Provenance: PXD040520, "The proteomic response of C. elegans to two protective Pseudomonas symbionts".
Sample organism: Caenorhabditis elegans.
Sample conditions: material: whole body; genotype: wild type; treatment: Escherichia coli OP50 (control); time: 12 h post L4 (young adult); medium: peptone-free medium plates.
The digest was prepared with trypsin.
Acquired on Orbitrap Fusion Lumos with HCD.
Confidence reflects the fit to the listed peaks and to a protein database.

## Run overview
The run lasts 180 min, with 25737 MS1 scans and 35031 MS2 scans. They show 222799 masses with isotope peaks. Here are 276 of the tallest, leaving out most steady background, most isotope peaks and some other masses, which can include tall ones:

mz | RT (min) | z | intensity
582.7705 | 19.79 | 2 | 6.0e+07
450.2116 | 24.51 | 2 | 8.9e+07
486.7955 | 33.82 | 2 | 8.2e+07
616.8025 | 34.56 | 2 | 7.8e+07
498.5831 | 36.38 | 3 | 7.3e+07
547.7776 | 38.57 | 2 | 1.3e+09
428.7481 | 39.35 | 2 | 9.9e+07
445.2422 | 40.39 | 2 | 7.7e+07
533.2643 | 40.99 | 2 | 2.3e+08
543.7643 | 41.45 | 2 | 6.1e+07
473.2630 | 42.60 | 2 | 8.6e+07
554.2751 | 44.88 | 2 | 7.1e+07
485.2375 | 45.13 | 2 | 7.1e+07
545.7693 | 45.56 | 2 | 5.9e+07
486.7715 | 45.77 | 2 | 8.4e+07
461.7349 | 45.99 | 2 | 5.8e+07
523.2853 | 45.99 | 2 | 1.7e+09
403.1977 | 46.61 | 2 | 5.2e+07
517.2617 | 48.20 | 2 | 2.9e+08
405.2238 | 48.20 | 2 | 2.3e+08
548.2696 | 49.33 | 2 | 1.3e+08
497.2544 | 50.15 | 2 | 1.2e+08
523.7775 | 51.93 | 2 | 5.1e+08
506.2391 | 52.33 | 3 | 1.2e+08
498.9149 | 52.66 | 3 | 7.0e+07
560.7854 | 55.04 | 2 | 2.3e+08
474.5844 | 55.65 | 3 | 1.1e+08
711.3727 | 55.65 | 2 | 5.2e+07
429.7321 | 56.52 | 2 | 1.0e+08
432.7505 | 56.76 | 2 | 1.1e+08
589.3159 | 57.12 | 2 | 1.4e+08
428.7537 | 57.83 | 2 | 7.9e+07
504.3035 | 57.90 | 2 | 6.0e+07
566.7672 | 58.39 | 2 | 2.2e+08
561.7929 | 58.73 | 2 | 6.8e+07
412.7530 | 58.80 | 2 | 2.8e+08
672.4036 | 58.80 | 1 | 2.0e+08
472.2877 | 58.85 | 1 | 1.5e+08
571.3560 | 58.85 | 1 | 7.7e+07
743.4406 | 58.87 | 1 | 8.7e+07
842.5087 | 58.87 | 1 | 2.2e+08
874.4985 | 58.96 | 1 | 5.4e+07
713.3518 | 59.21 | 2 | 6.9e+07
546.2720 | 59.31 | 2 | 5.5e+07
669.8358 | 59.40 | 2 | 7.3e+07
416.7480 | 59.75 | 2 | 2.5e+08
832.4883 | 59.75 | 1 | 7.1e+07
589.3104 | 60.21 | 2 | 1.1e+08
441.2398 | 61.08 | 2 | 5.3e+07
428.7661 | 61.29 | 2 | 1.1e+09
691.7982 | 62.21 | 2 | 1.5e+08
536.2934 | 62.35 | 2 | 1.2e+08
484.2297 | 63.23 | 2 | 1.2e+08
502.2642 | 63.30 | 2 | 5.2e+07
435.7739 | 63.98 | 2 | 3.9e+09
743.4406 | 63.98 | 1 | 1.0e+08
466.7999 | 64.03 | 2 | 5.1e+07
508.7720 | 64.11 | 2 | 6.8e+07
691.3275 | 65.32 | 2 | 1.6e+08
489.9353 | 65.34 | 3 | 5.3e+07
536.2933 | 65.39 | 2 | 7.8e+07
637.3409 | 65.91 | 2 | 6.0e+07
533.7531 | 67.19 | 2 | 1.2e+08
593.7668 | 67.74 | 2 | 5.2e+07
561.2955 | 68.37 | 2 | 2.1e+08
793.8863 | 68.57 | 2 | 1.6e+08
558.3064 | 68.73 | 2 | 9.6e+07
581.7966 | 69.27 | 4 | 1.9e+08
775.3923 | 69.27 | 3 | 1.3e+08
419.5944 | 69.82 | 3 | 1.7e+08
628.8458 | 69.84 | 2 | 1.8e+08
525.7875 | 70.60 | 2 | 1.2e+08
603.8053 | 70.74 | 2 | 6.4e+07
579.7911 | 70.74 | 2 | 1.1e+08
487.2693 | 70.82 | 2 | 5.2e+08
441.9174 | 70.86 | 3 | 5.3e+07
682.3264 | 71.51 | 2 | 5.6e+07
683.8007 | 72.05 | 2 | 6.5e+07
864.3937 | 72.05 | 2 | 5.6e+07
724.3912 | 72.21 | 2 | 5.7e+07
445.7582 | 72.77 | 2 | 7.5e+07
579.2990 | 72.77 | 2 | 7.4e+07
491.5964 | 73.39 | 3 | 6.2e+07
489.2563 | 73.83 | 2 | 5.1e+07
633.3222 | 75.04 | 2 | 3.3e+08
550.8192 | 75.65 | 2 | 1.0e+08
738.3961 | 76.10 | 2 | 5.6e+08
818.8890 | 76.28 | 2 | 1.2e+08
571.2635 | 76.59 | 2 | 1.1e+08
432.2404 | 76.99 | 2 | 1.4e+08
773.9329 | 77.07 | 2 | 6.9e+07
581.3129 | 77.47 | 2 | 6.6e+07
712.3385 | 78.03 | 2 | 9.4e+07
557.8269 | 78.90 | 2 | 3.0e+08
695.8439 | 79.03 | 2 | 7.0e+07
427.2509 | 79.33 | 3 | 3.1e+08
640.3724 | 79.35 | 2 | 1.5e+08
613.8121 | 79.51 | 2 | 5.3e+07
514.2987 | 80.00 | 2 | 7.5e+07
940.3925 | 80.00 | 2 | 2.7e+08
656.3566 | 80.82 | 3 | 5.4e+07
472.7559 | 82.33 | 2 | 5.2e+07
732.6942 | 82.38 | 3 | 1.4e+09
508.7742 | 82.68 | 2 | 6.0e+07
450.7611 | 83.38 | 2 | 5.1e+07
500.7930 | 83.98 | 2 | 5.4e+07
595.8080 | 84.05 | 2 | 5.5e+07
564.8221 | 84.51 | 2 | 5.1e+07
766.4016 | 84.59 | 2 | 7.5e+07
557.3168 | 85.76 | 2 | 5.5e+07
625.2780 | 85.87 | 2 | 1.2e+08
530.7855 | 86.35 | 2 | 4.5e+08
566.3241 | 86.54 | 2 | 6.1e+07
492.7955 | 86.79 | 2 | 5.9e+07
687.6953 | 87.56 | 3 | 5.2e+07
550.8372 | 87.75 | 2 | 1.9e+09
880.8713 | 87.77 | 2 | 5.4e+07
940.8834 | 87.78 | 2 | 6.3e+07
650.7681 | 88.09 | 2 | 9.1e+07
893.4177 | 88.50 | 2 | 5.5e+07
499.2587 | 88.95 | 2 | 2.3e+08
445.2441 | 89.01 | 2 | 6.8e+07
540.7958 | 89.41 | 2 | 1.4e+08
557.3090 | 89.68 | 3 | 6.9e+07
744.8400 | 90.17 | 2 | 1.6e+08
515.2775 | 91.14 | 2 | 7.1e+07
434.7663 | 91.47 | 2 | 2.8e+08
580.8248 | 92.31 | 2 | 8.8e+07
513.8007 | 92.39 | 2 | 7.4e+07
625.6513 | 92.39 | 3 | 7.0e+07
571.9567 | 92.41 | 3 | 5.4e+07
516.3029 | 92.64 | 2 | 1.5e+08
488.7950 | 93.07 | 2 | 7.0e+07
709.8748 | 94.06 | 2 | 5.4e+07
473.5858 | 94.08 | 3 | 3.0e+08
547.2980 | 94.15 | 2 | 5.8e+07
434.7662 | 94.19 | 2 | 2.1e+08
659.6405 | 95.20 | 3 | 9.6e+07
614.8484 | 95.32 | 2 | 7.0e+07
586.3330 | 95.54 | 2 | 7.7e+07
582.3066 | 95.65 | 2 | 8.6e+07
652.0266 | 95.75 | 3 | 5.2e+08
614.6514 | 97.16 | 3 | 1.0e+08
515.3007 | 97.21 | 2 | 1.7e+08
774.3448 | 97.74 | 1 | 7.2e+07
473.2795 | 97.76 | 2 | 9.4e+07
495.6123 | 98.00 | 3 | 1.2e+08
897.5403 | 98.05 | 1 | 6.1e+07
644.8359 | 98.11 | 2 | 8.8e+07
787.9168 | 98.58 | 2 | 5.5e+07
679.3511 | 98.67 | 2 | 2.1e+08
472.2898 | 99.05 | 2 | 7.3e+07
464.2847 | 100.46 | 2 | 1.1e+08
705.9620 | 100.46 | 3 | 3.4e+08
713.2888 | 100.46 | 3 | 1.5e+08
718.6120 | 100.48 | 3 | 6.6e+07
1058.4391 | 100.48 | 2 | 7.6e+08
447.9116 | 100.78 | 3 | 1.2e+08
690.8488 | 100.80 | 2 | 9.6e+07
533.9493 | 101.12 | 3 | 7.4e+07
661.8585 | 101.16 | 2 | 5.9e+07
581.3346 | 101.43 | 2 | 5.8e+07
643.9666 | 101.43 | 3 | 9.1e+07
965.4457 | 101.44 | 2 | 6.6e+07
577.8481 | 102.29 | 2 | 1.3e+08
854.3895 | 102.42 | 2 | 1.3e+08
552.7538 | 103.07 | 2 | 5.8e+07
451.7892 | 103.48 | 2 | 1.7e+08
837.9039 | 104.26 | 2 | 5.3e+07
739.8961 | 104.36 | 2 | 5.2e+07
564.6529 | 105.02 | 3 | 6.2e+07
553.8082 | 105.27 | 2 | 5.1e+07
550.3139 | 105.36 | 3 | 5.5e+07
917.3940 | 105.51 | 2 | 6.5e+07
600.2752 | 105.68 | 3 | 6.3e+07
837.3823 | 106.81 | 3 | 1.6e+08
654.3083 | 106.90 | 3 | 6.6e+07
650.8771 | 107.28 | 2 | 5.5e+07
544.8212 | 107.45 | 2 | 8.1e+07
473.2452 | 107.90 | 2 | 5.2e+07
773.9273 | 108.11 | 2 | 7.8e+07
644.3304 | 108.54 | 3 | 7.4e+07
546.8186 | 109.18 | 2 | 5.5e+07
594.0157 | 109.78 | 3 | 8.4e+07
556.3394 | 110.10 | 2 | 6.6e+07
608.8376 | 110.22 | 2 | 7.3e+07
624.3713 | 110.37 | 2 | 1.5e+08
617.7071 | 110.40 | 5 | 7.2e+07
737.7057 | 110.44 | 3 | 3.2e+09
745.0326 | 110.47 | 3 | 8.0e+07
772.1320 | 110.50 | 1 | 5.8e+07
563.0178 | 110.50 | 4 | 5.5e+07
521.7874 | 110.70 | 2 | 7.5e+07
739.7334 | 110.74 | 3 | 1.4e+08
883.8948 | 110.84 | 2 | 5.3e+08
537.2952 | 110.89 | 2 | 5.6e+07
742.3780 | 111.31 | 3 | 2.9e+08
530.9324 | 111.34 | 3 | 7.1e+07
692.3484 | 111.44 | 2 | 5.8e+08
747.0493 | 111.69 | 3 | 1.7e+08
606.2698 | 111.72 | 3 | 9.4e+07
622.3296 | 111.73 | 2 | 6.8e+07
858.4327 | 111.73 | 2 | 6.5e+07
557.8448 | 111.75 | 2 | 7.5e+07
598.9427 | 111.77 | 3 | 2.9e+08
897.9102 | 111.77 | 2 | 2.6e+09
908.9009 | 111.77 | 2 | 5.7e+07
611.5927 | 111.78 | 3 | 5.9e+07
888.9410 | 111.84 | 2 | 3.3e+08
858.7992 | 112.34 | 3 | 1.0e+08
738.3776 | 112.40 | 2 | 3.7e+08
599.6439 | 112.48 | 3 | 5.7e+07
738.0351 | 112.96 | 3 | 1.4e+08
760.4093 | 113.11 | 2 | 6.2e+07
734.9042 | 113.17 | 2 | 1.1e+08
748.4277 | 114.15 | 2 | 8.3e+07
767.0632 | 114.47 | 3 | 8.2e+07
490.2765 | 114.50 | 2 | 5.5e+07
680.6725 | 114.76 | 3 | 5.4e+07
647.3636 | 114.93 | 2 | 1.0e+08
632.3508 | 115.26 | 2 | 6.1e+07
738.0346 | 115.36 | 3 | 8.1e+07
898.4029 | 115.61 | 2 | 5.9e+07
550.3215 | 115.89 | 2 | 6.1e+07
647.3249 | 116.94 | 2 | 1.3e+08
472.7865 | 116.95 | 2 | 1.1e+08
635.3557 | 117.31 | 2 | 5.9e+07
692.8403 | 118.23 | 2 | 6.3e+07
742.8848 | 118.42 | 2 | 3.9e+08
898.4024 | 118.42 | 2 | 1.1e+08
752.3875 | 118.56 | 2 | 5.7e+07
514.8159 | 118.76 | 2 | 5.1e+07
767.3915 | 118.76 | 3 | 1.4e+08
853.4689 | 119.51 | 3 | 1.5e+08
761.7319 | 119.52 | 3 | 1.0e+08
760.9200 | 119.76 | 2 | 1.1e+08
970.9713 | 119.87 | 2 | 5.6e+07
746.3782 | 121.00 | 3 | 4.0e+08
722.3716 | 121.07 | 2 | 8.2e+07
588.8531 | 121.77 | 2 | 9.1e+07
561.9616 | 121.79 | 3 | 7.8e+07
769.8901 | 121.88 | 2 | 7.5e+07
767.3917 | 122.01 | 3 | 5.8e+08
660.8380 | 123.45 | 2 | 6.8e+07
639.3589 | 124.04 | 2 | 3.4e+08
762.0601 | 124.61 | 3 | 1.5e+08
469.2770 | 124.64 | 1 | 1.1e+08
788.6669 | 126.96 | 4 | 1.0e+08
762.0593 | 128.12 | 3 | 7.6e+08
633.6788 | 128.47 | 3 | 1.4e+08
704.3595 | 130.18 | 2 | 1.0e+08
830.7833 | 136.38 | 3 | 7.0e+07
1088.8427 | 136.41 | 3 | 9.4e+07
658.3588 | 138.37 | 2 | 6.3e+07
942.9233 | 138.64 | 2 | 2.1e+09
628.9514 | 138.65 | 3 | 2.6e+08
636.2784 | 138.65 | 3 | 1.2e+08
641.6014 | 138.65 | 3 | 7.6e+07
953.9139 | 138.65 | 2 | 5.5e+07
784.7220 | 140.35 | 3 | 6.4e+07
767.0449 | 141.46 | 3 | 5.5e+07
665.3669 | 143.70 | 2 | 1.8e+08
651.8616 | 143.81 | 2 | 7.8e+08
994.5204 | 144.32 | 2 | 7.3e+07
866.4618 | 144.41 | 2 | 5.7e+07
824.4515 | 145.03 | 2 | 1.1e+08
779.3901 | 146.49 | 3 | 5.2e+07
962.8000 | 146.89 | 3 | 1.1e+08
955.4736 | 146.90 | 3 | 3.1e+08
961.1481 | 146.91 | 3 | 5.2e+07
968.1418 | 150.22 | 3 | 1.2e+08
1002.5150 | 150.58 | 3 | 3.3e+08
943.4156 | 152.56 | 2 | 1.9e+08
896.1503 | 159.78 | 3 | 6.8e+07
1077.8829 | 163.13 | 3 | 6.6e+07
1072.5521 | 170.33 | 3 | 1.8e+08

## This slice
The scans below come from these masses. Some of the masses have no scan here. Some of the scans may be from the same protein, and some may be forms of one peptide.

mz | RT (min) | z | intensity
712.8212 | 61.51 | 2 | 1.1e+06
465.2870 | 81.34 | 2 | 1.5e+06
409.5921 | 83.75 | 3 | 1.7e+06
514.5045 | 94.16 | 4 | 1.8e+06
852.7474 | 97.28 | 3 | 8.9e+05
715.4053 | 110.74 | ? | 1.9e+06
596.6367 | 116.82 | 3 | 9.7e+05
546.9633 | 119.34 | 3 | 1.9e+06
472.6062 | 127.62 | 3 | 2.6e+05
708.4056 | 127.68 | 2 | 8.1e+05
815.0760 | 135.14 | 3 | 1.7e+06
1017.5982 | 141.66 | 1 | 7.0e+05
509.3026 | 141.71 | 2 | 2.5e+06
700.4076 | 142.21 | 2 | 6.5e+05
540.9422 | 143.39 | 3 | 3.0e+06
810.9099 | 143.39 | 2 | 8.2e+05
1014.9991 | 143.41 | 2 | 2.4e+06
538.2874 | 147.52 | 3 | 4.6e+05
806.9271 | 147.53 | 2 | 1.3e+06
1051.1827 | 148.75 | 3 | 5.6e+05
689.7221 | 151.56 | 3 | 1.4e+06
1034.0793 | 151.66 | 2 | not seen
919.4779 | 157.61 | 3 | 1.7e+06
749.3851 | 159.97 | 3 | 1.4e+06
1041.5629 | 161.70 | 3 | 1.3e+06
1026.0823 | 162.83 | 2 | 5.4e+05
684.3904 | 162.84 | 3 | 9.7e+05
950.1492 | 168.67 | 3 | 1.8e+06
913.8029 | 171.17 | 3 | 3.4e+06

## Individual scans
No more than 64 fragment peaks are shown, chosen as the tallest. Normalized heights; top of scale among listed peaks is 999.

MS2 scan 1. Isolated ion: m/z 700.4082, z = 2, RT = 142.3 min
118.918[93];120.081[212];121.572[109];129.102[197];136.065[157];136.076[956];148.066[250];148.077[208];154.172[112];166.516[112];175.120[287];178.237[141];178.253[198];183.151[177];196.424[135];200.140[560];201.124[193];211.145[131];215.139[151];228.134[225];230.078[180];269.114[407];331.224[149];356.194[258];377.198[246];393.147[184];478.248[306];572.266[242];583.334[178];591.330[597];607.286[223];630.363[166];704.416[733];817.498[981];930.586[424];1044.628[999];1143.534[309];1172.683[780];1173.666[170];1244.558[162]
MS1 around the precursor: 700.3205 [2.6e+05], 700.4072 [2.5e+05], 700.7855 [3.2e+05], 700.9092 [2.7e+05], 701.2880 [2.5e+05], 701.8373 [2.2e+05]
Best match: NLQNLLILTAMR
Confidence in the match: 0.99
Protein: Probable clathrin heavy chain 1 (chc-1, P34574)
Annotated peaks: 175.120 = y(1) +R, 377.198 = y(3) +AM, 478.248 = y(4) +T, 591.330 = y(5) +L, 704.416 = y(6) +I, 817.498 = y(7) +L, 930.586 = y(8) +L, 1044.628 = y(9) +N, 1172.683 = y(10) +Q, 228.134 = b(2) +NL, 356.194 = b(3) +Q, 200.140 = a(2), 215.139 = int. LT

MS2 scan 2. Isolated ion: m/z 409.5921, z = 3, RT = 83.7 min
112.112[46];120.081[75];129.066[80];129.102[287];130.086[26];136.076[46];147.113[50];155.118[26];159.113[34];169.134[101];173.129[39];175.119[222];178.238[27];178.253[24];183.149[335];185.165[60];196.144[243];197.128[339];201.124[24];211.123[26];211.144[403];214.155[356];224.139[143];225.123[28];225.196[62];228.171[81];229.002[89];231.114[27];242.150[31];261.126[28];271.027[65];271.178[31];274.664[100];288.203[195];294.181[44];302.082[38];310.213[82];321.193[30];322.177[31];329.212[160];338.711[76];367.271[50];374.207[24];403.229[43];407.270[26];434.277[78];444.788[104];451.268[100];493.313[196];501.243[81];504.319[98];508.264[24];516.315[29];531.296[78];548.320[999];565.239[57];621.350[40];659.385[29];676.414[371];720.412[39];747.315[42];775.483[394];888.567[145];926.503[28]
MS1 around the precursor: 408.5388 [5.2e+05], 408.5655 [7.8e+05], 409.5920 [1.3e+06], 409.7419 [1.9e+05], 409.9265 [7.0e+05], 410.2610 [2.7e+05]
Best match: QIPLVKPYLR
Confidence in the match: 0.99
Protein: Probable clathrin heavy chain 1 (chc-1, P34574)
Annotated peaks: 175.119 = y(1) +R, 288.203 = y(2) +L, 451.268 = y(3) +Y, 548.320 = y(4) +P, 274.664 = y(4)^2, 676.414 = y(5) +K, 338.711 = y(5)^2, 775.483 = y(6) +V, 888.567 = y(7) +L, 444.788 = y(7)^2, 493.313 = y(8)^2 +P, 329.212 = y(8)^3, 242.150 = b(2) +QI, 271.178 = y(2)-NH3, 531.296 = y(4)-NH3, 659.385 = y(5)-NH3, 224.139 = b(2)-H2O, 225.123 = b(2)-NH3, 321.193 = b(3)-H2O, 322.177 = b(3)-NH3, 434.277 = b(4)-H2O, 214.155 = a(2), 183.149 = int. IP-CO, 211.144 = int. IP, 228.171 = int. VK, 310.213 = int. PLV, 374.207 = int. PYL, 136.076 = imm Y

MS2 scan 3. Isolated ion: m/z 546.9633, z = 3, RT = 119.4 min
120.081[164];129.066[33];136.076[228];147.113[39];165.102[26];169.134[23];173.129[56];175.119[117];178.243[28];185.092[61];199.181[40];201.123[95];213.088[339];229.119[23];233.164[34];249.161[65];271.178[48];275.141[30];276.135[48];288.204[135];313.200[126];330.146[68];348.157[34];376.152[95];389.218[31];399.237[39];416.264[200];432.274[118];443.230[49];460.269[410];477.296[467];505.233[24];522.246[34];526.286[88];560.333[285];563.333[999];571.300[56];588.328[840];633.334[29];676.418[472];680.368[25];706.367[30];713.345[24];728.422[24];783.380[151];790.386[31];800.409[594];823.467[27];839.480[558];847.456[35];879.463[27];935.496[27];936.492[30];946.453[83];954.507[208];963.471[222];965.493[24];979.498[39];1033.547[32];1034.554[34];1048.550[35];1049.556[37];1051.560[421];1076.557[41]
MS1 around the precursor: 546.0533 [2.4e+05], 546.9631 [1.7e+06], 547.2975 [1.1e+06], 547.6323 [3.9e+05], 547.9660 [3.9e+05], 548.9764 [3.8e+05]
Best match: RVGFQPDYLFQLR
Confidence in the match: 0.99
Protein: Probable clathrin heavy chain 1 (chc-1, P34574)
Annotated peaks: 175.119 = y(1) +R, 288.204 = y(2) +L, 416.264 = y(3) +Q, 563.333 = y(4) +F, 676.418 = y(5) +L, 839.480 = y(6) +Y, 954.507 = y(7) +D, 1051.560 = y(8) +P, 526.286 = y(8)^2, 313.200 = b(3) +RVG, 460.269 = b(4) +F, 588.328 = b(5) +Q, 800.409 = b(7) +PD, 963.471 = b(8) +Y, 1076.557 = b(9) +L, 271.178 = y(2)-NH3, 399.237 = y(3)-NH3, 936.492 = y(7)-H2O, 1033.547 = y(8)-H2O, 120.081 = b(2)-NH3^2, 571.300 = b(5)-NH3, 783.380 = b(7)-NH3, 946.453 = b(8)-NH3, 432.274 = a(4), 560.333 = a(5), 185.092 = int. PD-CO, 213.088 = int. PD, 276.135 = int. FQ, 376.152 = int. PDY, 389.218 = int. LFQ, 136.076 = imm Y, 1034.554 = y(8)-H2O M+1

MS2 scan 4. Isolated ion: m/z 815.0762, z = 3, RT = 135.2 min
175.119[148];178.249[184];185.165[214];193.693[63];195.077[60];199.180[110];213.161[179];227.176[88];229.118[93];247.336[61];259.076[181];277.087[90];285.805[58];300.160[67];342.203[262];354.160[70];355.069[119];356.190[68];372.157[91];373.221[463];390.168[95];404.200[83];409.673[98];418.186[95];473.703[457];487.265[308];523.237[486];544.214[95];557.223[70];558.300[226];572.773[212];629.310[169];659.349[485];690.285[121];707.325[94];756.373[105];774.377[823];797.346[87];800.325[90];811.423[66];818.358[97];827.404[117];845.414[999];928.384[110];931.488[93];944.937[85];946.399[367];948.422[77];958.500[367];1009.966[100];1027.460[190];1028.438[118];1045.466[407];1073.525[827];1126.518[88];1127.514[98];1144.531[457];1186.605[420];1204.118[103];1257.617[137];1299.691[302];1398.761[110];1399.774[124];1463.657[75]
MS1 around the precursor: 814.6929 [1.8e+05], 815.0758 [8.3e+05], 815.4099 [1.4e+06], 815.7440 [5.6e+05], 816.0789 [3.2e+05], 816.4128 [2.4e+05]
Best match: EM[Oxidation]IGDQQQVVIIDLADTANPTR
Confidence in the match: 0.99
Protein: Probable clathrin heavy chain 1 (chc-1, P34574)
Annotated peaks: 175.119 = y(1) +R, 373.221 = y(3) +PT, 487.265 = y(4) +N, 558.300 = y(5) +A, 659.349 = y(6) +T, 774.377 = y(7) +D, 845.414 = y(8) +A, 958.500 = y(9) +L, 1073.525 = y(10) +D, 1186.605 = y(11) +I, 1299.691 = y(12) +I, 1398.761 = y(13) +V, 277.087 = b(2) +EM[Oxidation], 390.168 = b(3) +I, 690.285 = b(6) +GDQ, 946.399 = b(8) +QQ, 1045.466 = b(9) +V, 1144.531 = b(10) +V, 1257.617 = b(11) +I, 356.190 = y(3)-NH3, 756.373 = y(7)-H2O, 827.404 = y(8)-H2O, 259.076 = b(2)-H2O, 372.157 = b(3)-H2O, 544.214 = b(5)-H2O, 800.325 = b(7)-H2O, 928.384 = b(8)-H2O, 1027.460 = b(9)-H2O, 1028.438 = b(9)-NH3, 1126.518 = b(10)-H2O, 1127.514 = b(10)-NH3, 185.165 = int. VI-CO, 199.180 = int. II-CO, 213.161 = int. VI, 227.176 = int. II, 229.118 = int. ID, 342.203 = int. IID, 1399.774 = y(13) M+1

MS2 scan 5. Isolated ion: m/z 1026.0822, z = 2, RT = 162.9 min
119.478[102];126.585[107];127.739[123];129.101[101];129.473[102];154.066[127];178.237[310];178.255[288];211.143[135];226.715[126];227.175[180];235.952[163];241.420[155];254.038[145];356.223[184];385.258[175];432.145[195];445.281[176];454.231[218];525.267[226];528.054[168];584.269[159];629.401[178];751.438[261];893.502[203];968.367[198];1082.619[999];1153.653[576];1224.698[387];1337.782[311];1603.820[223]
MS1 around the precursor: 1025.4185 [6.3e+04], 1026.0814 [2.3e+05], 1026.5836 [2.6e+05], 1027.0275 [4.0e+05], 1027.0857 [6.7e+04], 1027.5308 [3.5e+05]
Best match: LLEMNLLAAPAVADAILANK
Confidence in the match: 0.90
Protein: Probable clathrin heavy chain 1 (chc-1, P34574)
Annotated peaks: 445.281 = y(4), 629.401 = y(6) +AI, 1082.619 = y(11), 1153.653 = y(12) +A, 1224.698 = y(13) +A, 1337.782 = y(14) +L, 227.175 = b(2) +LL, 356.223 = b(3) +E, 584.269 = b(5)-NH3, 454.231 = int. PAVAD, 525.267 = int. PAVADA

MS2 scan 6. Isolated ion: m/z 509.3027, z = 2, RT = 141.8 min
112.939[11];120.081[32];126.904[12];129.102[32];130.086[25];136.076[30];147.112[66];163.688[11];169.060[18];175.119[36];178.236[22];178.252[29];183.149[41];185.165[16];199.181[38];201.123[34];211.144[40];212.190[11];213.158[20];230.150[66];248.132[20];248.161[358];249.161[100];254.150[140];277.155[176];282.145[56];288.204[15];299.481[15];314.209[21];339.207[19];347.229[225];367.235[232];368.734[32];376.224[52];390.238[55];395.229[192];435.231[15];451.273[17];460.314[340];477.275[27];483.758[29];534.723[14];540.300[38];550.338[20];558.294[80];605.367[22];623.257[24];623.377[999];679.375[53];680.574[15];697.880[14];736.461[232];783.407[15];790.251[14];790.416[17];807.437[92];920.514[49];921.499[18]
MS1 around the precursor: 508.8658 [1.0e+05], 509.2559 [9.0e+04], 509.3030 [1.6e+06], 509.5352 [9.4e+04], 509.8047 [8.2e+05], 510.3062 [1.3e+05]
Best match: [Gln->pyro-Glu]-QGIIYLVTK
Confidence in the match: 0.99
Protein: Probable clathrin heavy chain 1 (chc-1, P34574)
Annotated peaks: 147.112 = y(1) +K, 248.161 = y(2) +T, 347.229 = y(3) +V, 460.314 = y(4) +L, 623.377 = y(5) +Y, 736.461 = y(6) +I, 368.734 = y(6)^2, 169.060 = b(2) +[Gln->pyro-Glu]-QG, 282.145 = b(3) +I, 395.229 = b(4) +I, 558.294 = b(5) +Y, 129.102 = y(1)-H2O, 130.086 = y(1)-NH3, 230.150 = y(2)-H2O, 605.367 = y(5)-H2O, 254.150 = a(3), 367.235 = a(4), 185.165 = int. LV-CO, 201.123 = int. VT, 213.158 = int. LV, 249.161 = int. IY-CO, 277.155 = int. IY, 314.209 = int. LVT, 376.224 = int. YLV, 390.238 = int. IIY, 136.076 = imm Y

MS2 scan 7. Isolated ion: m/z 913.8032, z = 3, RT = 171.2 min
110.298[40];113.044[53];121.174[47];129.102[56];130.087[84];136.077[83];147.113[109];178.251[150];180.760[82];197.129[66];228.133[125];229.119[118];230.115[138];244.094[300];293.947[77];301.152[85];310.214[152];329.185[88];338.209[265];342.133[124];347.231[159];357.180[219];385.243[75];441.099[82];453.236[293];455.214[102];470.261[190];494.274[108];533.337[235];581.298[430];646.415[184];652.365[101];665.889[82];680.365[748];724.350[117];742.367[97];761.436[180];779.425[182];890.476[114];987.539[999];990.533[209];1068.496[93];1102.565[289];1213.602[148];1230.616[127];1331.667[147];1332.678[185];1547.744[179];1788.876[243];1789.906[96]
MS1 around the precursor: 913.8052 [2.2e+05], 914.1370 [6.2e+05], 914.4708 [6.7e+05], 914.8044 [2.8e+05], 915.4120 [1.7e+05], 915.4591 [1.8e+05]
Best match: [Gln->pyro-Glu]-QLIDQVVQTALSETQDPEDISVTVK
Confidence in the match: 0.99
Protein: Probable clathrin heavy chain 1 (chc-1, P34574)
Annotated peaks: 147.113 = y(1) +K, 347.231 = y(3) +TV, 533.337 = y(5) +SV, 646.415 = y(6) +I, 761.436 = y(7) +D, 890.476 = y(8) +E, 987.539 = y(9) +P, 494.274 = y(9)^2, 1102.565 = y(10) +D, 1230.616 = y(11) +Q, 1331.667 = y(12) +T, 1547.744 = y(14) +SE, 338.209 = b(3) +[Gln->pyro-Glu]-QLI, 453.236 = b(4) +D, 581.298 = b(5) +Q, 680.365 = b(6) +V, 779.425 = b(7) +V, 129.102 = y(1)-H2O, 130.087 = y(1)-NH3, 1213.602 = y(11)-NH3, 990.533 = b(9)-H2O, 197.129 = a(2), 310.214 = a(3), 652.365 = a(6), 228.133 = int. QV, 229.119 = int. ID, 230.115 = int. QT, 244.094 = int. DQ, 301.152 = int. QTA, 329.185 = int. VQT, 342.133 = int. DPE, 357.180 = int. IDQ, 455.214 = int. PEDI, 470.261 = int. LIDQ, 1332.678 = y(12) M+1

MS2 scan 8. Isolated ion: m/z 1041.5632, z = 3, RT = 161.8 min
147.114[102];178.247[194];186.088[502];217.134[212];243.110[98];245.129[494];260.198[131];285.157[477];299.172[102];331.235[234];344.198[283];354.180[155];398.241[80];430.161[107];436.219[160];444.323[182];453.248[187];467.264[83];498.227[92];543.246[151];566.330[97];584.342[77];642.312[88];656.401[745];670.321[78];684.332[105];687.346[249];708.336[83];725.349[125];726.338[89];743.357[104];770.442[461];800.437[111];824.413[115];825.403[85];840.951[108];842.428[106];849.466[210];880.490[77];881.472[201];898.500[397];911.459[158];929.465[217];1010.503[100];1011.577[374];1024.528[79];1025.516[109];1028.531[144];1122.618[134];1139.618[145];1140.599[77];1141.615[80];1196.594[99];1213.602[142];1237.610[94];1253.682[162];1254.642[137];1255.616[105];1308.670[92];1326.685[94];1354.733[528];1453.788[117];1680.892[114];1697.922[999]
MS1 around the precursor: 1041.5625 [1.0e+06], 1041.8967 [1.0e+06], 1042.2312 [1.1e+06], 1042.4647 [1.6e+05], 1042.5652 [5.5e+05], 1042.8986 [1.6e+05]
Best match: GQVLSVSIDEANLVPFVTNQLQNPDLALK
Confidence in the match: 0.99
Protein: Probable clathrin heavy chain 1 (chc-1, P34574)
Annotated peaks: 147.114 = y(1) +K, 260.198 = y(2) +L, 331.235 = y(3) +A, 444.323 = y(4) +L, 656.401 = y(6) +PD, 770.442 = y(7) +N, 898.500 = y(8) +Q, 1011.577 = y(9) +L, 1253.682 = y(11) +NQ, 1354.733 = y(12) +T, 1453.788 = y(13) +V, 1697.922 = y(15) +PF, 849.466 = y(15)^2, 186.088 = b(2) +GQ, 285.157 = b(3) +V, 398.241 = b(4) +L, 584.342 = b(6) +SV, 1028.531 = b(10), 1213.602 = b(12) +AN, 1326.685 = b(13) +L, 880.490 = y(8)-H2O, 1122.618 = y(10)-NH3, 1680.892 = y(15)-NH3, 840.951 = y(15)-NH3^2, 467.264 = b(5)-H2O, 566.330 = b(6)-H2O, 881.472 = b(9)-H2O, 1196.594 = b(12)-NH3, 1308.670 = b(13)-H2O, 217.134 = int. PF-CO, 243.110 = int. NQ, 245.129 = int. PF, 299.172 = int. ANL, 344.198 = int. VPF, 430.161 = int. DEAN, 453.248 = int. LQNP, 687.346 = int. PFVTNQ

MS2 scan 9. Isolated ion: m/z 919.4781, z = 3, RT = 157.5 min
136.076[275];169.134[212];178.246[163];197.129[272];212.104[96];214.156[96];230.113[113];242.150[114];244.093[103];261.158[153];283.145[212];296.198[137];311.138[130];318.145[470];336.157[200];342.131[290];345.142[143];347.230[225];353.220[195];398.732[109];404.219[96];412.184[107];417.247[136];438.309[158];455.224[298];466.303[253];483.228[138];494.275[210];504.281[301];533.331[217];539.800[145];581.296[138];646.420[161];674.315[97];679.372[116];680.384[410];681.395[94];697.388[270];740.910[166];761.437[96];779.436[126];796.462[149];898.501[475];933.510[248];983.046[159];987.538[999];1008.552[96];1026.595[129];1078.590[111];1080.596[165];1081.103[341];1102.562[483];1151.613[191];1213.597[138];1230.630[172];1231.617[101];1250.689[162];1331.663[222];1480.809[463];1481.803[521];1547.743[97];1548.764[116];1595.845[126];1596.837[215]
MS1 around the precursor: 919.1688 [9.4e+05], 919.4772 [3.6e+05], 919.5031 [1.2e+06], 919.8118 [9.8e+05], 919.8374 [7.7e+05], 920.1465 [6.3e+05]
Against scan 7, the neutral mass is about 17.02 Da heavier. Shared peaks include scan 7's y(6), y(7), y(9), y(9)^2, y(10), y(11), y(12) and y(14). Shifted by that mass: scan 7's b(6) to 697.388, b(7) to 796.462.
Best match: QLIDQVVQTALSETQDPEDISVTVK
Confidence in the match: 0.99
Protein: Probable clathrin heavy chain 1 (chc-1, P34574)
Annotated peaks: 347.230 = y(3) +TVK, 533.331 = y(5) +SV, 646.420 = y(6) +I, 761.437 = y(7) +D, 987.538 = y(9) +PE, 494.275 = y(9)^2, 1102.562 = y(10) +D, 1230.630 = y(11) +Q, 1331.663 = y(12) +T, 1547.743 = y(14) +SE, 242.150 = b(2) +QL, 697.388 = b(6), 796.462 = b(7) +V, 1213.597 = y(11)-NH3, 581.296 = b(5)-NH3, 679.372 = b(6)-H2O, 779.436 = b(7)-NH3, 1008.552 = b(9)-NH3, 1078.590 = b(10)-H2O, 214.156 = a(2), 342.131 = int. DPE, 345.142 = int. TQD
Likely co-fragmented peptide: ATYFLPVVGLVDPDELKPGDLVGVNK, 3+, precursor 919.17. Ions: 261.158 = y(2), 336.157 = b(3), 417.247 = y(4), 483.228 = b(4), 898.501 = y(9), 1026.595 = y(10), 1480.809 = y(14)

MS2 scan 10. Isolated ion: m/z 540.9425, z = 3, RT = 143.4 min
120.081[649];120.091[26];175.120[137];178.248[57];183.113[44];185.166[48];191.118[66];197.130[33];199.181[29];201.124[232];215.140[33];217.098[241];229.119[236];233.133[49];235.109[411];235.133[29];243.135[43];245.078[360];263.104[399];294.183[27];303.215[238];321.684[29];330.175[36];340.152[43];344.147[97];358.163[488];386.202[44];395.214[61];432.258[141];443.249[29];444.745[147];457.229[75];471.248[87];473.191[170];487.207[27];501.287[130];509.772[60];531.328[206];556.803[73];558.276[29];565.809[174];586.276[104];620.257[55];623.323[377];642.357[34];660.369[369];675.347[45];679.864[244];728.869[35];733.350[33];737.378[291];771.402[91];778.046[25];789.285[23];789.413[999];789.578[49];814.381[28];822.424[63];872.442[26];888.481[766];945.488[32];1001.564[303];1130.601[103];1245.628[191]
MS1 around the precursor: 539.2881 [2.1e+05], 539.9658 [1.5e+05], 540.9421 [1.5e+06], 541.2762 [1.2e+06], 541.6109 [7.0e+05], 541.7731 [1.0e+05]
Best match: FDIDELVEEVEKR
Confidence in the match: 0.99
Protein: Probable clathrin heavy chain 1 (chc-1, P34574)
Annotated peaks: 175.120 = y(1) +R, 303.215 = y(2) +K, 432.258 = y(3) +E, 531.328 = y(4) +V, 660.369 = y(5) +E, 789.413 = y(6) +E, 395.214 = y(6)^2, 888.481 = y(7) +V, 444.745 = y(7)^2, 1001.564 = y(8) +L, 501.287 = y(8)^2, 1130.601 = y(9) +E, 565.809 = y(9)^2, 1245.628 = y(10) +D, 623.323 = y(10)^2, 679.864 = y(11)^2 +I, 737.378 = y(12)^2 +D, 263.104 = b(2) +FD, 620.257 = b(5) +IDE, 733.350 = b(6) +L, 642.357 = y(5)-H2O, 321.684 = y(5)-H2O^2, 771.402 = y(6)-H2O, 386.202 = y(6)-H2O^2, 556.803 = y(9)-H2O^2, 728.869 = y(12)-NH3^2, 235.109 = a(2), 201.124 = int. DI-CO, 215.140 = int. EL-CO, 229.119 = int. DI, 243.135 = int. EL, 245.078 = int. DE, 340.152 = int. IDE-H2O, 344.147 = int. DID, 358.163 = int. IDE, 457.229 = int. DELV, 471.248 = int. IDEL, 473.191 = int. DIDE, 487.207 = int. EEVE, 120.081 = imm F

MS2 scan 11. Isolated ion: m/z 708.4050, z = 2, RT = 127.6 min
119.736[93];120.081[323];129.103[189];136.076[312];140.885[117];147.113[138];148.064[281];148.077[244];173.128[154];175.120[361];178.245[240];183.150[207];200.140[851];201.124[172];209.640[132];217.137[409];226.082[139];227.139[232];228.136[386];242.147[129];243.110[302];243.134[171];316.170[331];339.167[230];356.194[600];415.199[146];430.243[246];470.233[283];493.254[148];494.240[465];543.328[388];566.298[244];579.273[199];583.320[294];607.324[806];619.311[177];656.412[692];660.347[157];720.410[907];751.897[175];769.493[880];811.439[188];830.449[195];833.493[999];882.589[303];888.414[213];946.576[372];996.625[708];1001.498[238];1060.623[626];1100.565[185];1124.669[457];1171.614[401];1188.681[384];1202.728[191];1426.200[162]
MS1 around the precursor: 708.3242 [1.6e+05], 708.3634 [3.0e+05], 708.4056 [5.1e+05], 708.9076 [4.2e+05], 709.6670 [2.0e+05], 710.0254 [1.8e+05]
Relative to scan 1, this peptide measures about 15.99 Da heavier. The peaks in common include that scan's b(2), b(3) and y(1). Shifted by that mass: scan 1's y(4) to 494.240, y(5) to 607.324, y(6) to 720.410, y(7) to 833.493, y(8) to 946.576.
Best match: NLQNLLILTAM[Oxidation]R
Confidence in the match: 0.99
Protein: Probable clathrin heavy chain 1 (chc-1, P34574)
Annotated peaks: 175.120 = y(1) +R, 494.240 = y(4) +TAM[Oxidation], 607.324 = y(5) +L, 720.410 = y(6) +I, 833.493 = y(7) +L, 946.576 = y(8) +L, 1060.623 = y(9) +N, 1188.681 = y(10) +Q, 228.136 = b(2) +NL, 356.194 = b(3) +Q, 470.233 = b(4) +N, 583.320 = b(5) +L, 430.243 = y(4)-CH4SO, 543.328 = y(5)-CH4SO, 656.412 = y(6)-CH4SO, 769.493 = y(7)-CH4SO, 996.625 = y(9)-CH4SO, 339.167 = b(3)-NH3, 566.298 = b(5)-NH3, 200.140 = a(2), 243.110 = int. QN

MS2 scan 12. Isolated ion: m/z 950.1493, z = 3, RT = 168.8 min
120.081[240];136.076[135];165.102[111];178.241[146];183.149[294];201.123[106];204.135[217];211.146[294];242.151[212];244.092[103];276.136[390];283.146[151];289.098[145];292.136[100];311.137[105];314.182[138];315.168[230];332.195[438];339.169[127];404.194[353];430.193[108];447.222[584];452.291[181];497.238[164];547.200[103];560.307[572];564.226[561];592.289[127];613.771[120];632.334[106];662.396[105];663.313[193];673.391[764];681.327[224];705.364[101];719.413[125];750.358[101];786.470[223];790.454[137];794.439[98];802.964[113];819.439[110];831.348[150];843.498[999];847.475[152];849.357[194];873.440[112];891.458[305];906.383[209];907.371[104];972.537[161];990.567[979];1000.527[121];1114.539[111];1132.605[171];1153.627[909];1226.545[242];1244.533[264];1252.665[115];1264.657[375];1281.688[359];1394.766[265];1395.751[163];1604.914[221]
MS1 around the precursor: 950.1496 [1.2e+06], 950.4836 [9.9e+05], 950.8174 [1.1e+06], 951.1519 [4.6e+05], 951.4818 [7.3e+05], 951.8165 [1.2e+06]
Best match: FQQC[Carbamidomethyl]PSTGPGPSPLLQYFGILLDQGK
Confidence in the match: 0.99
Protein: Probable clathrin heavy chain 1 (chc-1, P34574)
Annotated peaks: 204.135 = y(2) +GK, 332.195 = y(3) +Q, 447.222 = y(4) +D, 560.307 = y(5) +L, 673.391 = y(6) +L, 786.470 = y(7) +I, 843.498 = y(8) +G, 990.567 = y(9) +F, 1153.627 = y(10) +Y, 1281.688 = y(11) +Q, 1394.766 = y(12) +L, 1604.914 = y(14) +PL, 802.964 = y(14)^2, 276.136 = b(2) +FQ, 404.194 = b(3) +Q, 564.226 = b(4) +C[Carbamidomethyl], 849.357 = b(7) +PST, 906.383 = b(8) +G, 1244.533 = b(12), 314.182 = y(3)-H2O, 315.168 = y(3)-NH3, 430.193 = y(4)-NH3, 1264.657 = y(11)-NH3, 794.439 = y(14)-NH3^2, 547.200 = b(4)-NH3, 831.348 = b(7)-H2O, 1226.545 = b(12)-H2O, 183.149 = int. PL-CO, 211.146 = int. PL, 242.151 = int. LQ, 244.092 = int. DQ, 289.098 = int. QC[Carbamidomethyl], 339.169 = int. PGPS, 452.291 = int. PLLQ, 497.238 = int. PSTGPG, 120.081 = imm F, 136.076 = imm Y

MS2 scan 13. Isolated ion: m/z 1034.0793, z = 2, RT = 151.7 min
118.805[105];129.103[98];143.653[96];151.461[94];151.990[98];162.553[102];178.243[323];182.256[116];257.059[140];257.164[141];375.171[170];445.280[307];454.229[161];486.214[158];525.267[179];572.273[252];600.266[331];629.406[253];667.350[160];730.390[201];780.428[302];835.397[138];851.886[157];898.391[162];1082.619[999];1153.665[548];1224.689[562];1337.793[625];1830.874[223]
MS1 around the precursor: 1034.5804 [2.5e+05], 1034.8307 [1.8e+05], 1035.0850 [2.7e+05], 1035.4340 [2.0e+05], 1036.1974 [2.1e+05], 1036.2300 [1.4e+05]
Compared with scan 5, the neutral mass is about 15.99 Da heavier. Recurring here: that scan's y(4), y(6), y(11), y(12), y(13) and y(14).
Best match: LLEM[Oxidation]NLLAAPAVADAILANK
Confidence in the match: 0.90
Protein: Probable clathrin heavy chain 1 (chc-1, P34574)
Annotated peaks: 445.280 = y(4), 629.406 = y(6) +AI, 1082.619 = y(11), 1153.665 = y(12) +A, 1224.689 = y(13) +A, 1337.793 = y(14) +L, 730.390 = b(6), 129.103 = y(1)-H2O, 600.266 = b(5)-NH3, 375.171 = int. M[Oxidation]NL, 525.267 = int. PAVADA

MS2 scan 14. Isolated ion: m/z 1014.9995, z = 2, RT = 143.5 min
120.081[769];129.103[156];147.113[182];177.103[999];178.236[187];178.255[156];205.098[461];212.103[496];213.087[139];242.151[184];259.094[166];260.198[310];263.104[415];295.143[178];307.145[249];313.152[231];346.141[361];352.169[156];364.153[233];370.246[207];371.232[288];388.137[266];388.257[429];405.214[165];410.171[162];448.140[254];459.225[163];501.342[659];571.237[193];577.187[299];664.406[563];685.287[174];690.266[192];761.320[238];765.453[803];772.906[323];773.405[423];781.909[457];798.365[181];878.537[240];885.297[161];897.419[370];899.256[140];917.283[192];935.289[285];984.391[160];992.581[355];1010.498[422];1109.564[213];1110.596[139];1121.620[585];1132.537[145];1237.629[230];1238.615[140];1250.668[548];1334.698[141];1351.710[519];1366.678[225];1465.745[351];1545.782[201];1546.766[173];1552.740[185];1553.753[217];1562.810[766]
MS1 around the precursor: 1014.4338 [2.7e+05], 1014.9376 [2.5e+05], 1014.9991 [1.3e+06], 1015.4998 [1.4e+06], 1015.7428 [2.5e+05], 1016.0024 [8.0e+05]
Best match: DFTLWEQVLNEENVHR
Confidence in the match: 0.90
Protein: Probable clathrin heavy chain 1 (chc-1, P34574)
Annotated peaks: 897.419 = y(7), 1010.498 = y(8) +L, 1109.564 = y(9) +V, 1237.629 = y(10) +Q, 1366.678 = y(11) +E, 1552.740 = y(12) +W, 263.104 = b(2) +DF, 364.153 = b(3) +T, 346.141 = b(3)-H2O, 459.225 = b(4)-H2O, 120.081 = imm F, 1553.753 = y(12) M+1

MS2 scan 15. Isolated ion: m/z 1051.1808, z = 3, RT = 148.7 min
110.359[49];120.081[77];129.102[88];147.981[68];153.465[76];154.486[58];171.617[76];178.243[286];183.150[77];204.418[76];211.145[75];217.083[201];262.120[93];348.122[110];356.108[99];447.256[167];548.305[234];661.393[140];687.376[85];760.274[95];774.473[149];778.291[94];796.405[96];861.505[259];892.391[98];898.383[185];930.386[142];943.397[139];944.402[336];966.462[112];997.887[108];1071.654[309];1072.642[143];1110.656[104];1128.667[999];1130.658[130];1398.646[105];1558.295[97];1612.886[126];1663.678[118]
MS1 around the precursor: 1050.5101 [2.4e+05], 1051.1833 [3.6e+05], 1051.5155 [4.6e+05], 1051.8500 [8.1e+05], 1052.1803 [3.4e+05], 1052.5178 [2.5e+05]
Best match: SEMTAEELAAKEDEEFNVGPLSILTNSVK
Confidence in the match: 0.90
Protein: Probable small nuclear ribonucleoprotein Sm D2 (snr-4, Q18786)
Annotated peaks: 447.256 = y(4), 548.305 = y(5) +T, 661.393 = y(6) +L, 774.473 = y(7) +I, 861.505 = y(8) +S, 1071.654 = y(10) +PL, 1128.667 = y(11) +G, 217.083 = b(2) +SE, 348.122 = b(3) +M, 778.291 = b(7), 1663.678 = b(15), 129.102 = y(1)-H2O, 1110.656 = y(11)-H2O, 760.274 = b(7)-H2O, 944.402 = b(9)-H2O, 183.150 = int. PL-CO, 211.145 = int. PL, 262.120 = int. FN, 120.081 = imm F

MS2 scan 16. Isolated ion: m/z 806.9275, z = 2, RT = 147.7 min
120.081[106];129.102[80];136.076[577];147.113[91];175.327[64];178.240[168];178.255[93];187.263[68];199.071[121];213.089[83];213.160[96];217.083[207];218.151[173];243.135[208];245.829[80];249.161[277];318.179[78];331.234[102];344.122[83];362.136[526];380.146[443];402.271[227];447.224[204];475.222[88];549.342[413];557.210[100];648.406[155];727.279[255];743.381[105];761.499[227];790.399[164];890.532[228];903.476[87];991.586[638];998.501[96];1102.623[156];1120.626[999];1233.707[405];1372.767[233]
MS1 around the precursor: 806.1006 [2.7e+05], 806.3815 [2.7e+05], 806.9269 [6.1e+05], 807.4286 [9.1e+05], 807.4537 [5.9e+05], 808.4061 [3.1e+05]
Best match: ESYIETELVFALAK
Confidence in the match: 0.99
Protein: Probable clathrin heavy chain 1 (chc-1, P34574)
Annotated peaks: 147.113 = y(1) +K, 218.151 = y(2) +A, 331.234 = y(3) +L, 402.271 = y(4) +A, 549.342 = y(5) +F, 648.406 = y(6) +V, 761.499 = y(7) +L, 890.532 = y(8) +E, 991.586 = y(9) +T, 1120.626 = y(10) +E, 1233.707 = y(11) +I, 217.083 = b(2) +ES, 380.146 = b(3) +Y, 129.102 = y(1)-H2O, 1102.623 = y(10)-H2O, 199.071 = b(2)-H2O, 362.136 = b(3)-H2O, 475.222 = b(4)-H2O, 213.160 = int. LV, 243.135 = int. IE, 318.179 = int. VFA, 120.081 = imm F, 136.076 = imm Y

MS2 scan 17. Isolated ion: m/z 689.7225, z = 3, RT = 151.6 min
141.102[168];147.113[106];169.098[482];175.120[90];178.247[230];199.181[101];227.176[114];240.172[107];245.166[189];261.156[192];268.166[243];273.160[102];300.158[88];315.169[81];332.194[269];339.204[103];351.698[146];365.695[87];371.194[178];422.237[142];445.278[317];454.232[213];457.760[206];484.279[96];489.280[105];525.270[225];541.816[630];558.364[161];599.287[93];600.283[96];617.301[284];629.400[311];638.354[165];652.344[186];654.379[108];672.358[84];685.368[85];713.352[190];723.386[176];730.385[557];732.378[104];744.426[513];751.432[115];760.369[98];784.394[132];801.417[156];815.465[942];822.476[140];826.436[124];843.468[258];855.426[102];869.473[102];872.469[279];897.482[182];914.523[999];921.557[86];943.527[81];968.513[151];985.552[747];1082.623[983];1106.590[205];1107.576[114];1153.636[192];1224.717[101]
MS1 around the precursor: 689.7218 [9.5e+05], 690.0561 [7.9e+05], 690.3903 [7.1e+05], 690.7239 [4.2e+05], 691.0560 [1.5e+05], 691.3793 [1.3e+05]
The same neutral mass as scan 13, in a different charge state and at about the same time. The peaks in common include that scan's b(6), y(4), y(6) and y(11).
Best match: LLEM[Oxidation]NLLAAPAVADAILANK
Confidence in the match: 0.99
Protein: Probable clathrin heavy chain 1 (chc-1, P34574)
Annotated peaks: 147.113 = y(1) +K, 261.156 = y(2) +N, 332.194 = y(3) +A, 445.278 = y(4) +L, 558.364 = y(5) +I, 629.400 = y(6) +A, 744.426 = y(7) +D, 815.465 = y(8) +A, 914.523 = y(9) +V, 1082.623 = y(11) +PA, 541.816 = y(11)^2, 227.176 = b(2) +LL, 617.301 = b(5) +EM[Oxidation]N, 730.385 = b(6) +L, 843.468 = b(7) +L, 985.552 = b(9) +AA, 1153.636 = b(11) +PA, 315.169 = y(3)-NH3, 484.279 = y(10)-H2O^2, 599.287 = b(5)-H2O, 713.352 = b(6)-NH3, 826.436 = b(7)-NH3, 897.482 = b(8)-NH3, 968.513 = b(9)-NH3, 199.181 = a(2), 141.102 = int. AP-CO, 169.098 = int. AP, 268.166 = int. PAV, 300.158 = int. DAI, 339.204 = int. APAV, 371.194 = int. ADAI, 454.232 = int. PAVAD, 525.270 = int. PAVADA

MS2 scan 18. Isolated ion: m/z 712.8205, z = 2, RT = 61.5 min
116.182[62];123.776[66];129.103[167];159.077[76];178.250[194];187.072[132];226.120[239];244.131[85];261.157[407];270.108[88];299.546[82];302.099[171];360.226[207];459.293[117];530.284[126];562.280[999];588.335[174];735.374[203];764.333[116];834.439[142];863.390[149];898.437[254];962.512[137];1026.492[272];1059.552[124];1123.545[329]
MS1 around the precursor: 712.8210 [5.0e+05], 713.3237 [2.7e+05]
Best match: ADDPGAYM[Oxidation]EVVNK
Confidence in the match: 0.99
Protein: Probable clathrin heavy chain 1 (chc-1, P34574)
Annotated peaks: 261.157 = y(2) +NK, 360.226 = y(3) +V, 459.293 = y(4) +V, 588.335 = y(5) +E, 735.374 = y(6) +M[Oxidation], 898.437 = y(7) +Y, 1026.492 = y(9) +GA, 1123.545 = y(10) +P, 562.280 = y(10)^2, 187.072 = b(2) +AD, 302.099 = b(3) +D, 129.103 = y(1)-H2O, 244.131 = y(2)-NH3, 834.439 = y(7)-CH4SO, 1059.552 = y(10)-CH4SO, 159.077 = a(2), 226.120 = int. PGA, 270.108 = int. DPG

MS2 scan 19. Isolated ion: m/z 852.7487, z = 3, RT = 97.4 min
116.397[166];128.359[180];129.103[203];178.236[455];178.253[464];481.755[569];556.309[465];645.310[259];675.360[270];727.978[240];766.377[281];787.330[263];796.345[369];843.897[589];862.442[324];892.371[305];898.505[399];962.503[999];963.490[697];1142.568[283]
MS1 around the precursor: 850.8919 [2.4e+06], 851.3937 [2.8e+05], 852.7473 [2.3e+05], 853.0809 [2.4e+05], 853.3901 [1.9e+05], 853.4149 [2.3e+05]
Best match: KNVDVPYTADTAGDFPVSM[Oxidation]QVSAK
Confidence in the match: 0.60
Protein: Probable clathrin heavy chain 1 (chc-1, P34574), if the peptide is right
Annotated peaks: 766.377 = y(7), 962.503 = y(9) +PV, 481.755 = y(9)^2, 556.309 = b(5), 129.103 = y(1)-H2O, 898.505 = y(9)-CH4SO

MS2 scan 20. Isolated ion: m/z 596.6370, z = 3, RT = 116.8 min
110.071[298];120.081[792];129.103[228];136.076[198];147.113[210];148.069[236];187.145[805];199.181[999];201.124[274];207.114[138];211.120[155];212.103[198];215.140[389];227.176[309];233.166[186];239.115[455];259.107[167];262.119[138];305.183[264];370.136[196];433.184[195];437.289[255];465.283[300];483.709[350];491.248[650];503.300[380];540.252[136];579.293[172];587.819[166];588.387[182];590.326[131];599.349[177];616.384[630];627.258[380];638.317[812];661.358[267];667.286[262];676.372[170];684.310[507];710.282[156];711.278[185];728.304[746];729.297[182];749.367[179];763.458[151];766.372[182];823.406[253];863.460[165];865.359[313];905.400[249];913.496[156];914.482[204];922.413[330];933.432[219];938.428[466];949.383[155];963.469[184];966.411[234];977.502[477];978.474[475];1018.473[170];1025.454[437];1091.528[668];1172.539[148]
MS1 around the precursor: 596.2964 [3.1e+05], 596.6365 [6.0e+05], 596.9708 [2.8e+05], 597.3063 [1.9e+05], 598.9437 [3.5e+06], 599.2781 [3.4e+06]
Best match: KFNLLFSN[Deamidated]GQFGESAK
Confidence in the match: 0.99
Protein: Probable clathrin heavy chain 1 (chc-1, P34574)
Annotated peaks: 147.113 = y(1) +K, 305.183 = y(3) +SA, 491.248 = y(5) +GE, 638.317 = y(6) +F, 766.372 = y(7) +Q, 823.406 = y(8) +G, 938.428 = y(9) +N[Deamidated], 1025.454 = y(10) +S, 1172.539 = y(11) +F, 503.300 = b(4), 616.384 = b(5) +L, 763.458 = b(6) +F, 129.103 = y(1)-H2O, 201.124 = y(2)-NH3, 599.349 = b(5)-NH3, 588.387 = a(5), 120.081 = imm F

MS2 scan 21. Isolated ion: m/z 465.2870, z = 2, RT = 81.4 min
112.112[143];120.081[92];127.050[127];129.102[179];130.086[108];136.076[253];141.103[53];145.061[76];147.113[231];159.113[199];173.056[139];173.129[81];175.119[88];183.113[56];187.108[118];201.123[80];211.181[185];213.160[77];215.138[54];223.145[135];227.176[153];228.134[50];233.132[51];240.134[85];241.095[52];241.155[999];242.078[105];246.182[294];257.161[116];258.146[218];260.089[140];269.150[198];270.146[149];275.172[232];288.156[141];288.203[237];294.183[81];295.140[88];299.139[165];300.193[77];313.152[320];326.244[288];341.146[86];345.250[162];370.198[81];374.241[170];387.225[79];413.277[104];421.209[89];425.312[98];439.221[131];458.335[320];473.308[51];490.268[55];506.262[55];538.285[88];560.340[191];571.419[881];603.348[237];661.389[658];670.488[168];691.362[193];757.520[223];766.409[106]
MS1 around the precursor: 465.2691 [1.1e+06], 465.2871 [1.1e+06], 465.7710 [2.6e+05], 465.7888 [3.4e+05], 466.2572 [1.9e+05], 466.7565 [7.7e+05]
Best match: GDSVILVVK
Confidence in the match: 0.99
Protein: Probable small nuclear ribonucleoprotein Sm D2 (snr-4, Q18786)
Annotated peaks: 147.113 = y(1) +K, 246.182 = y(2) +V, 345.250 = y(3) +V, 458.335 = y(4) +L, 571.419 = y(5) +I, 670.488 = y(6) +V, 757.520 = y(7) +S, 173.056 = b(2) +GD, 260.089 = b(3) +S, 129.102 = y(1)-H2O, 130.086 = y(1)-NH3, 242.078 = b(3)-H2O, 341.146 = b(4)-H2O, 145.061 = a(2), 300.193 = int. SVI, 326.244 = int. VIL, 413.277 = int. SVIL, 425.312 = int. VILV

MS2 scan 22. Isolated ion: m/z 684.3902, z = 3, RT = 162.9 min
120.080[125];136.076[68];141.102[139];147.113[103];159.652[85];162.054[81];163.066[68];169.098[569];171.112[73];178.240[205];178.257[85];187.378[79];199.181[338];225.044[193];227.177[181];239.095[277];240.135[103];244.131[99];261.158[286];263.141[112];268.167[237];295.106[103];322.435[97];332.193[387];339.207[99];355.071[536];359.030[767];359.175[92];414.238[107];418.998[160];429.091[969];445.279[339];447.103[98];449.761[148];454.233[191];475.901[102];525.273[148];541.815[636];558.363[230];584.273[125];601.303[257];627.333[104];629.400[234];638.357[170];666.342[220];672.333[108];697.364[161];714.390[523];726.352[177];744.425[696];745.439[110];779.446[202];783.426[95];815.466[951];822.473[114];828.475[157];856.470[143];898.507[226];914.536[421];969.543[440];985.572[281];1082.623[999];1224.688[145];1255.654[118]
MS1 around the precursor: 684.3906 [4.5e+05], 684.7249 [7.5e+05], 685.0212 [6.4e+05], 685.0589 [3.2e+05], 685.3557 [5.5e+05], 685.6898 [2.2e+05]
Same neutral mass as scan 5, in a different charge state and at about the same time. Shared peaks include that scan's b(2), y(4), y(6), y(11) and y(13).
Best match: LLEMNLLAAPAVADAILANK
Confidence in the match: 0.99
Protein: Probable clathrin heavy chain 1 (chc-1, P34574)
Annotated peaks: 147.113 = y(1) +K, 261.158 = y(2) +N, 332.193 = y(3) +A, 445.279 = y(4) +L, 558.363 = y(5) +I, 629.400 = y(6) +A, 744.425 = y(7) +D, 815.466 = y(8) +A, 914.536 = y(9) +V, 985.572 = y(10) +A, 1082.623 = y(11) +P, 541.815 = y(11)^2, 1224.688 = y(13) +AA, 227.177 = b(2) +LL, 601.303 = b(5) +EMN, 714.390 = b(6) +L, 898.507 = b(8) +LA, 969.543 = b(9) +A, 244.131 = y(2)-NH3, 584.273 = b(5)-NH3, 697.364 = b(6)-NH3, 199.181 = a(2), 141.102 = int. AP-CO, 169.098 = int. AP, 171.112 = int. AV, 240.135 = int. AAP, 268.167 = int. PAV, 359.175 = int. MNL, 454.233 = int. PAVAD

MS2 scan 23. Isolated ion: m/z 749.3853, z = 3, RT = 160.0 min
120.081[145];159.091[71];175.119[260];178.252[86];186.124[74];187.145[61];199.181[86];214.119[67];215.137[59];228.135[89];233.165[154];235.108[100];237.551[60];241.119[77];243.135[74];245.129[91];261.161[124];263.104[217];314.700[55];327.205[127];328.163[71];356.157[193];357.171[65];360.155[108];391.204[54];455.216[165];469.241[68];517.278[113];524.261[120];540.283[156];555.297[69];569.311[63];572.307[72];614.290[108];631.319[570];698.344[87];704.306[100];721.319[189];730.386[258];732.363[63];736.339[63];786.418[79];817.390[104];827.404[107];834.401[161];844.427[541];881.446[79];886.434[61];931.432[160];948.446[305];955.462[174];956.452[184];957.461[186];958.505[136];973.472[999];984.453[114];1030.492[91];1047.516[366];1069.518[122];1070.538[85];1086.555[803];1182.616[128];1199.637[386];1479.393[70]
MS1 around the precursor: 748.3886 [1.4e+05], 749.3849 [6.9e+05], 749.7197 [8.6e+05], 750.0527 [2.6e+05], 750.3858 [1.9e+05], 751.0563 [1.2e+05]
Best match: FDVNSSAINVLIENVNNLDR
Confidence in the match: 0.99
Protein: Probable clathrin heavy chain 1 (chc-1, P34574)
Annotated peaks: 175.119 = y(1) +R, 517.278 = y(4) +NLD, 631.319 = y(5) +N, 730.386 = y(6) +V, 844.427 = y(7) +N, 973.472 = y(8) +E, 1086.555 = y(9) +I, 1199.637 = y(10) +L, 263.104 = b(2) +FD, 721.319 = b(7), 834.401 = b(8) +I, 948.446 = b(9) +N, 1047.516 = b(10) +V, 614.290 = y(5)-NH3, 827.404 = y(7)-NH3, 955.462 = y(8)-H2O, 956.452 = y(8)-NH3, 1182.616 = y(10)-NH3, 1030.492 = b(10)-NH3, 235.108 = a(2), 186.124 = int. VN-CO, 214.119 = int. VN, 228.135 = int. IN, 243.135 = int. IE, 327.205 = int. INV, 328.163 = int. NVN, 360.155 = int. NSSA, 120.081 = imm F, 957.461 = y(8)-NH3 M+1

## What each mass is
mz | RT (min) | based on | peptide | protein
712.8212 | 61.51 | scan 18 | ADDPGAYM[Oxidation]EVVNK | chc-1
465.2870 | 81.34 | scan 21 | GDSVILVVK | snr-4
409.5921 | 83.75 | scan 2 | QIPLVKPYLR | chc-1
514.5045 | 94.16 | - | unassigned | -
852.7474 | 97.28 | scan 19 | KNVDVPYTADTAGDFPVSM[Oxidation]QVSAK (uncertain) | chc-1, if the peptide is right
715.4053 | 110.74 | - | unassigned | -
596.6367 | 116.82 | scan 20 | KFNLLFSN[Deamidated]GQFGESAK | chc-1
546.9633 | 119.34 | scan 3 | RVGFQPDYLFQLR | chc-1
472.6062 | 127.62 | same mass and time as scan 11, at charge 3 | NLQNLLILTAM[Oxidation]R | chc-1
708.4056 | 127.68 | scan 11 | NLQNLLILTAM[Oxidation]R | chc-1
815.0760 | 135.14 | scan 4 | EM[Oxidation]IGDQQQVVIIDLADTANPTR | chc-1
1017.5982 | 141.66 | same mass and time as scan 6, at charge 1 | [Gln->pyro-Glu]-QGIIYLVTK | chc-1
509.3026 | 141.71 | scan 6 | [Gln->pyro-Glu]-QGIIYLVTK | chc-1
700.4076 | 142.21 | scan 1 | NLQNLLILTAMR | chc-1
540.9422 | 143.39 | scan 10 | FDIDELVEEVEKR | chc-1
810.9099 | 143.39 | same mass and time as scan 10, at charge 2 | FDIDELVEEVEKR | chc-1
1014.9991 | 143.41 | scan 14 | DFTLWEQVLNEENVHR | chc-1
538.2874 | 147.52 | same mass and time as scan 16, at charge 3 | ESYIETELVFALAK | chc-1
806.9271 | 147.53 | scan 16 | ESYIETELVFALAK | chc-1
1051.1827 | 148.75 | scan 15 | SEMTAEELAAKEDEEFNVGPLSILTNSVK | snr-4
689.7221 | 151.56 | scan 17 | LLEM[Oxidation]NLLAAPAVADAILANK | chc-1
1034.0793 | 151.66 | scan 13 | LLEM[Oxidation]NLLAAPAVADAILANK | chc-1
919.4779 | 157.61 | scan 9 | QLIDQVVQTALSETQDPEDISVTVK | chc-1
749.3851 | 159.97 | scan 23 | FDVNSSAINVLIENVNNLDR | chc-1
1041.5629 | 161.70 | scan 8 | GQVLSVSIDEANLVPFVTNQLQNPDLALK | chc-1
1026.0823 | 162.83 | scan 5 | LLEMNLLAAPAVADAILANK | chc-1
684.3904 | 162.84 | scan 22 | LLEMNLLAAPAVADAILANK | chc-1
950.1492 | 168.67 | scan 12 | FQQC[Carbamidomethyl]PSTGPGPSPLLQYFGILLDQGK | chc-1
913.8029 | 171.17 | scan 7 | [Gln->pyro-Glu]-QLIDQVVQTALSETQDPEDISVTVK | chc-1

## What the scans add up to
- Scans 1, 2, 3, 4, 5, 6, 7, 8, 9, 10, 11, 12, 13, 14, 16, 17, 18, 20, 22 and 23: 15 peptides of Probable clathrin heavy chain 1 (chc-1, P34574). These scans cover residues 40-61, 268-276, 320-348, 365-380, 399-424, 505-517, 586-605, 842-854, 954-969, 971-995, 1025-1036, 1077-1096, 1133-1145, 1168-1181 and 1446-1455 of its 1681 residues. Scan 19 may belong here too.
- Scans 15 and 21: 2 peptides of Probable small nuclear ribonucleoprotein Sm D2 (snr-4, Q18786). These scans cover residues 9-37 and 103-111 of its 118 residues.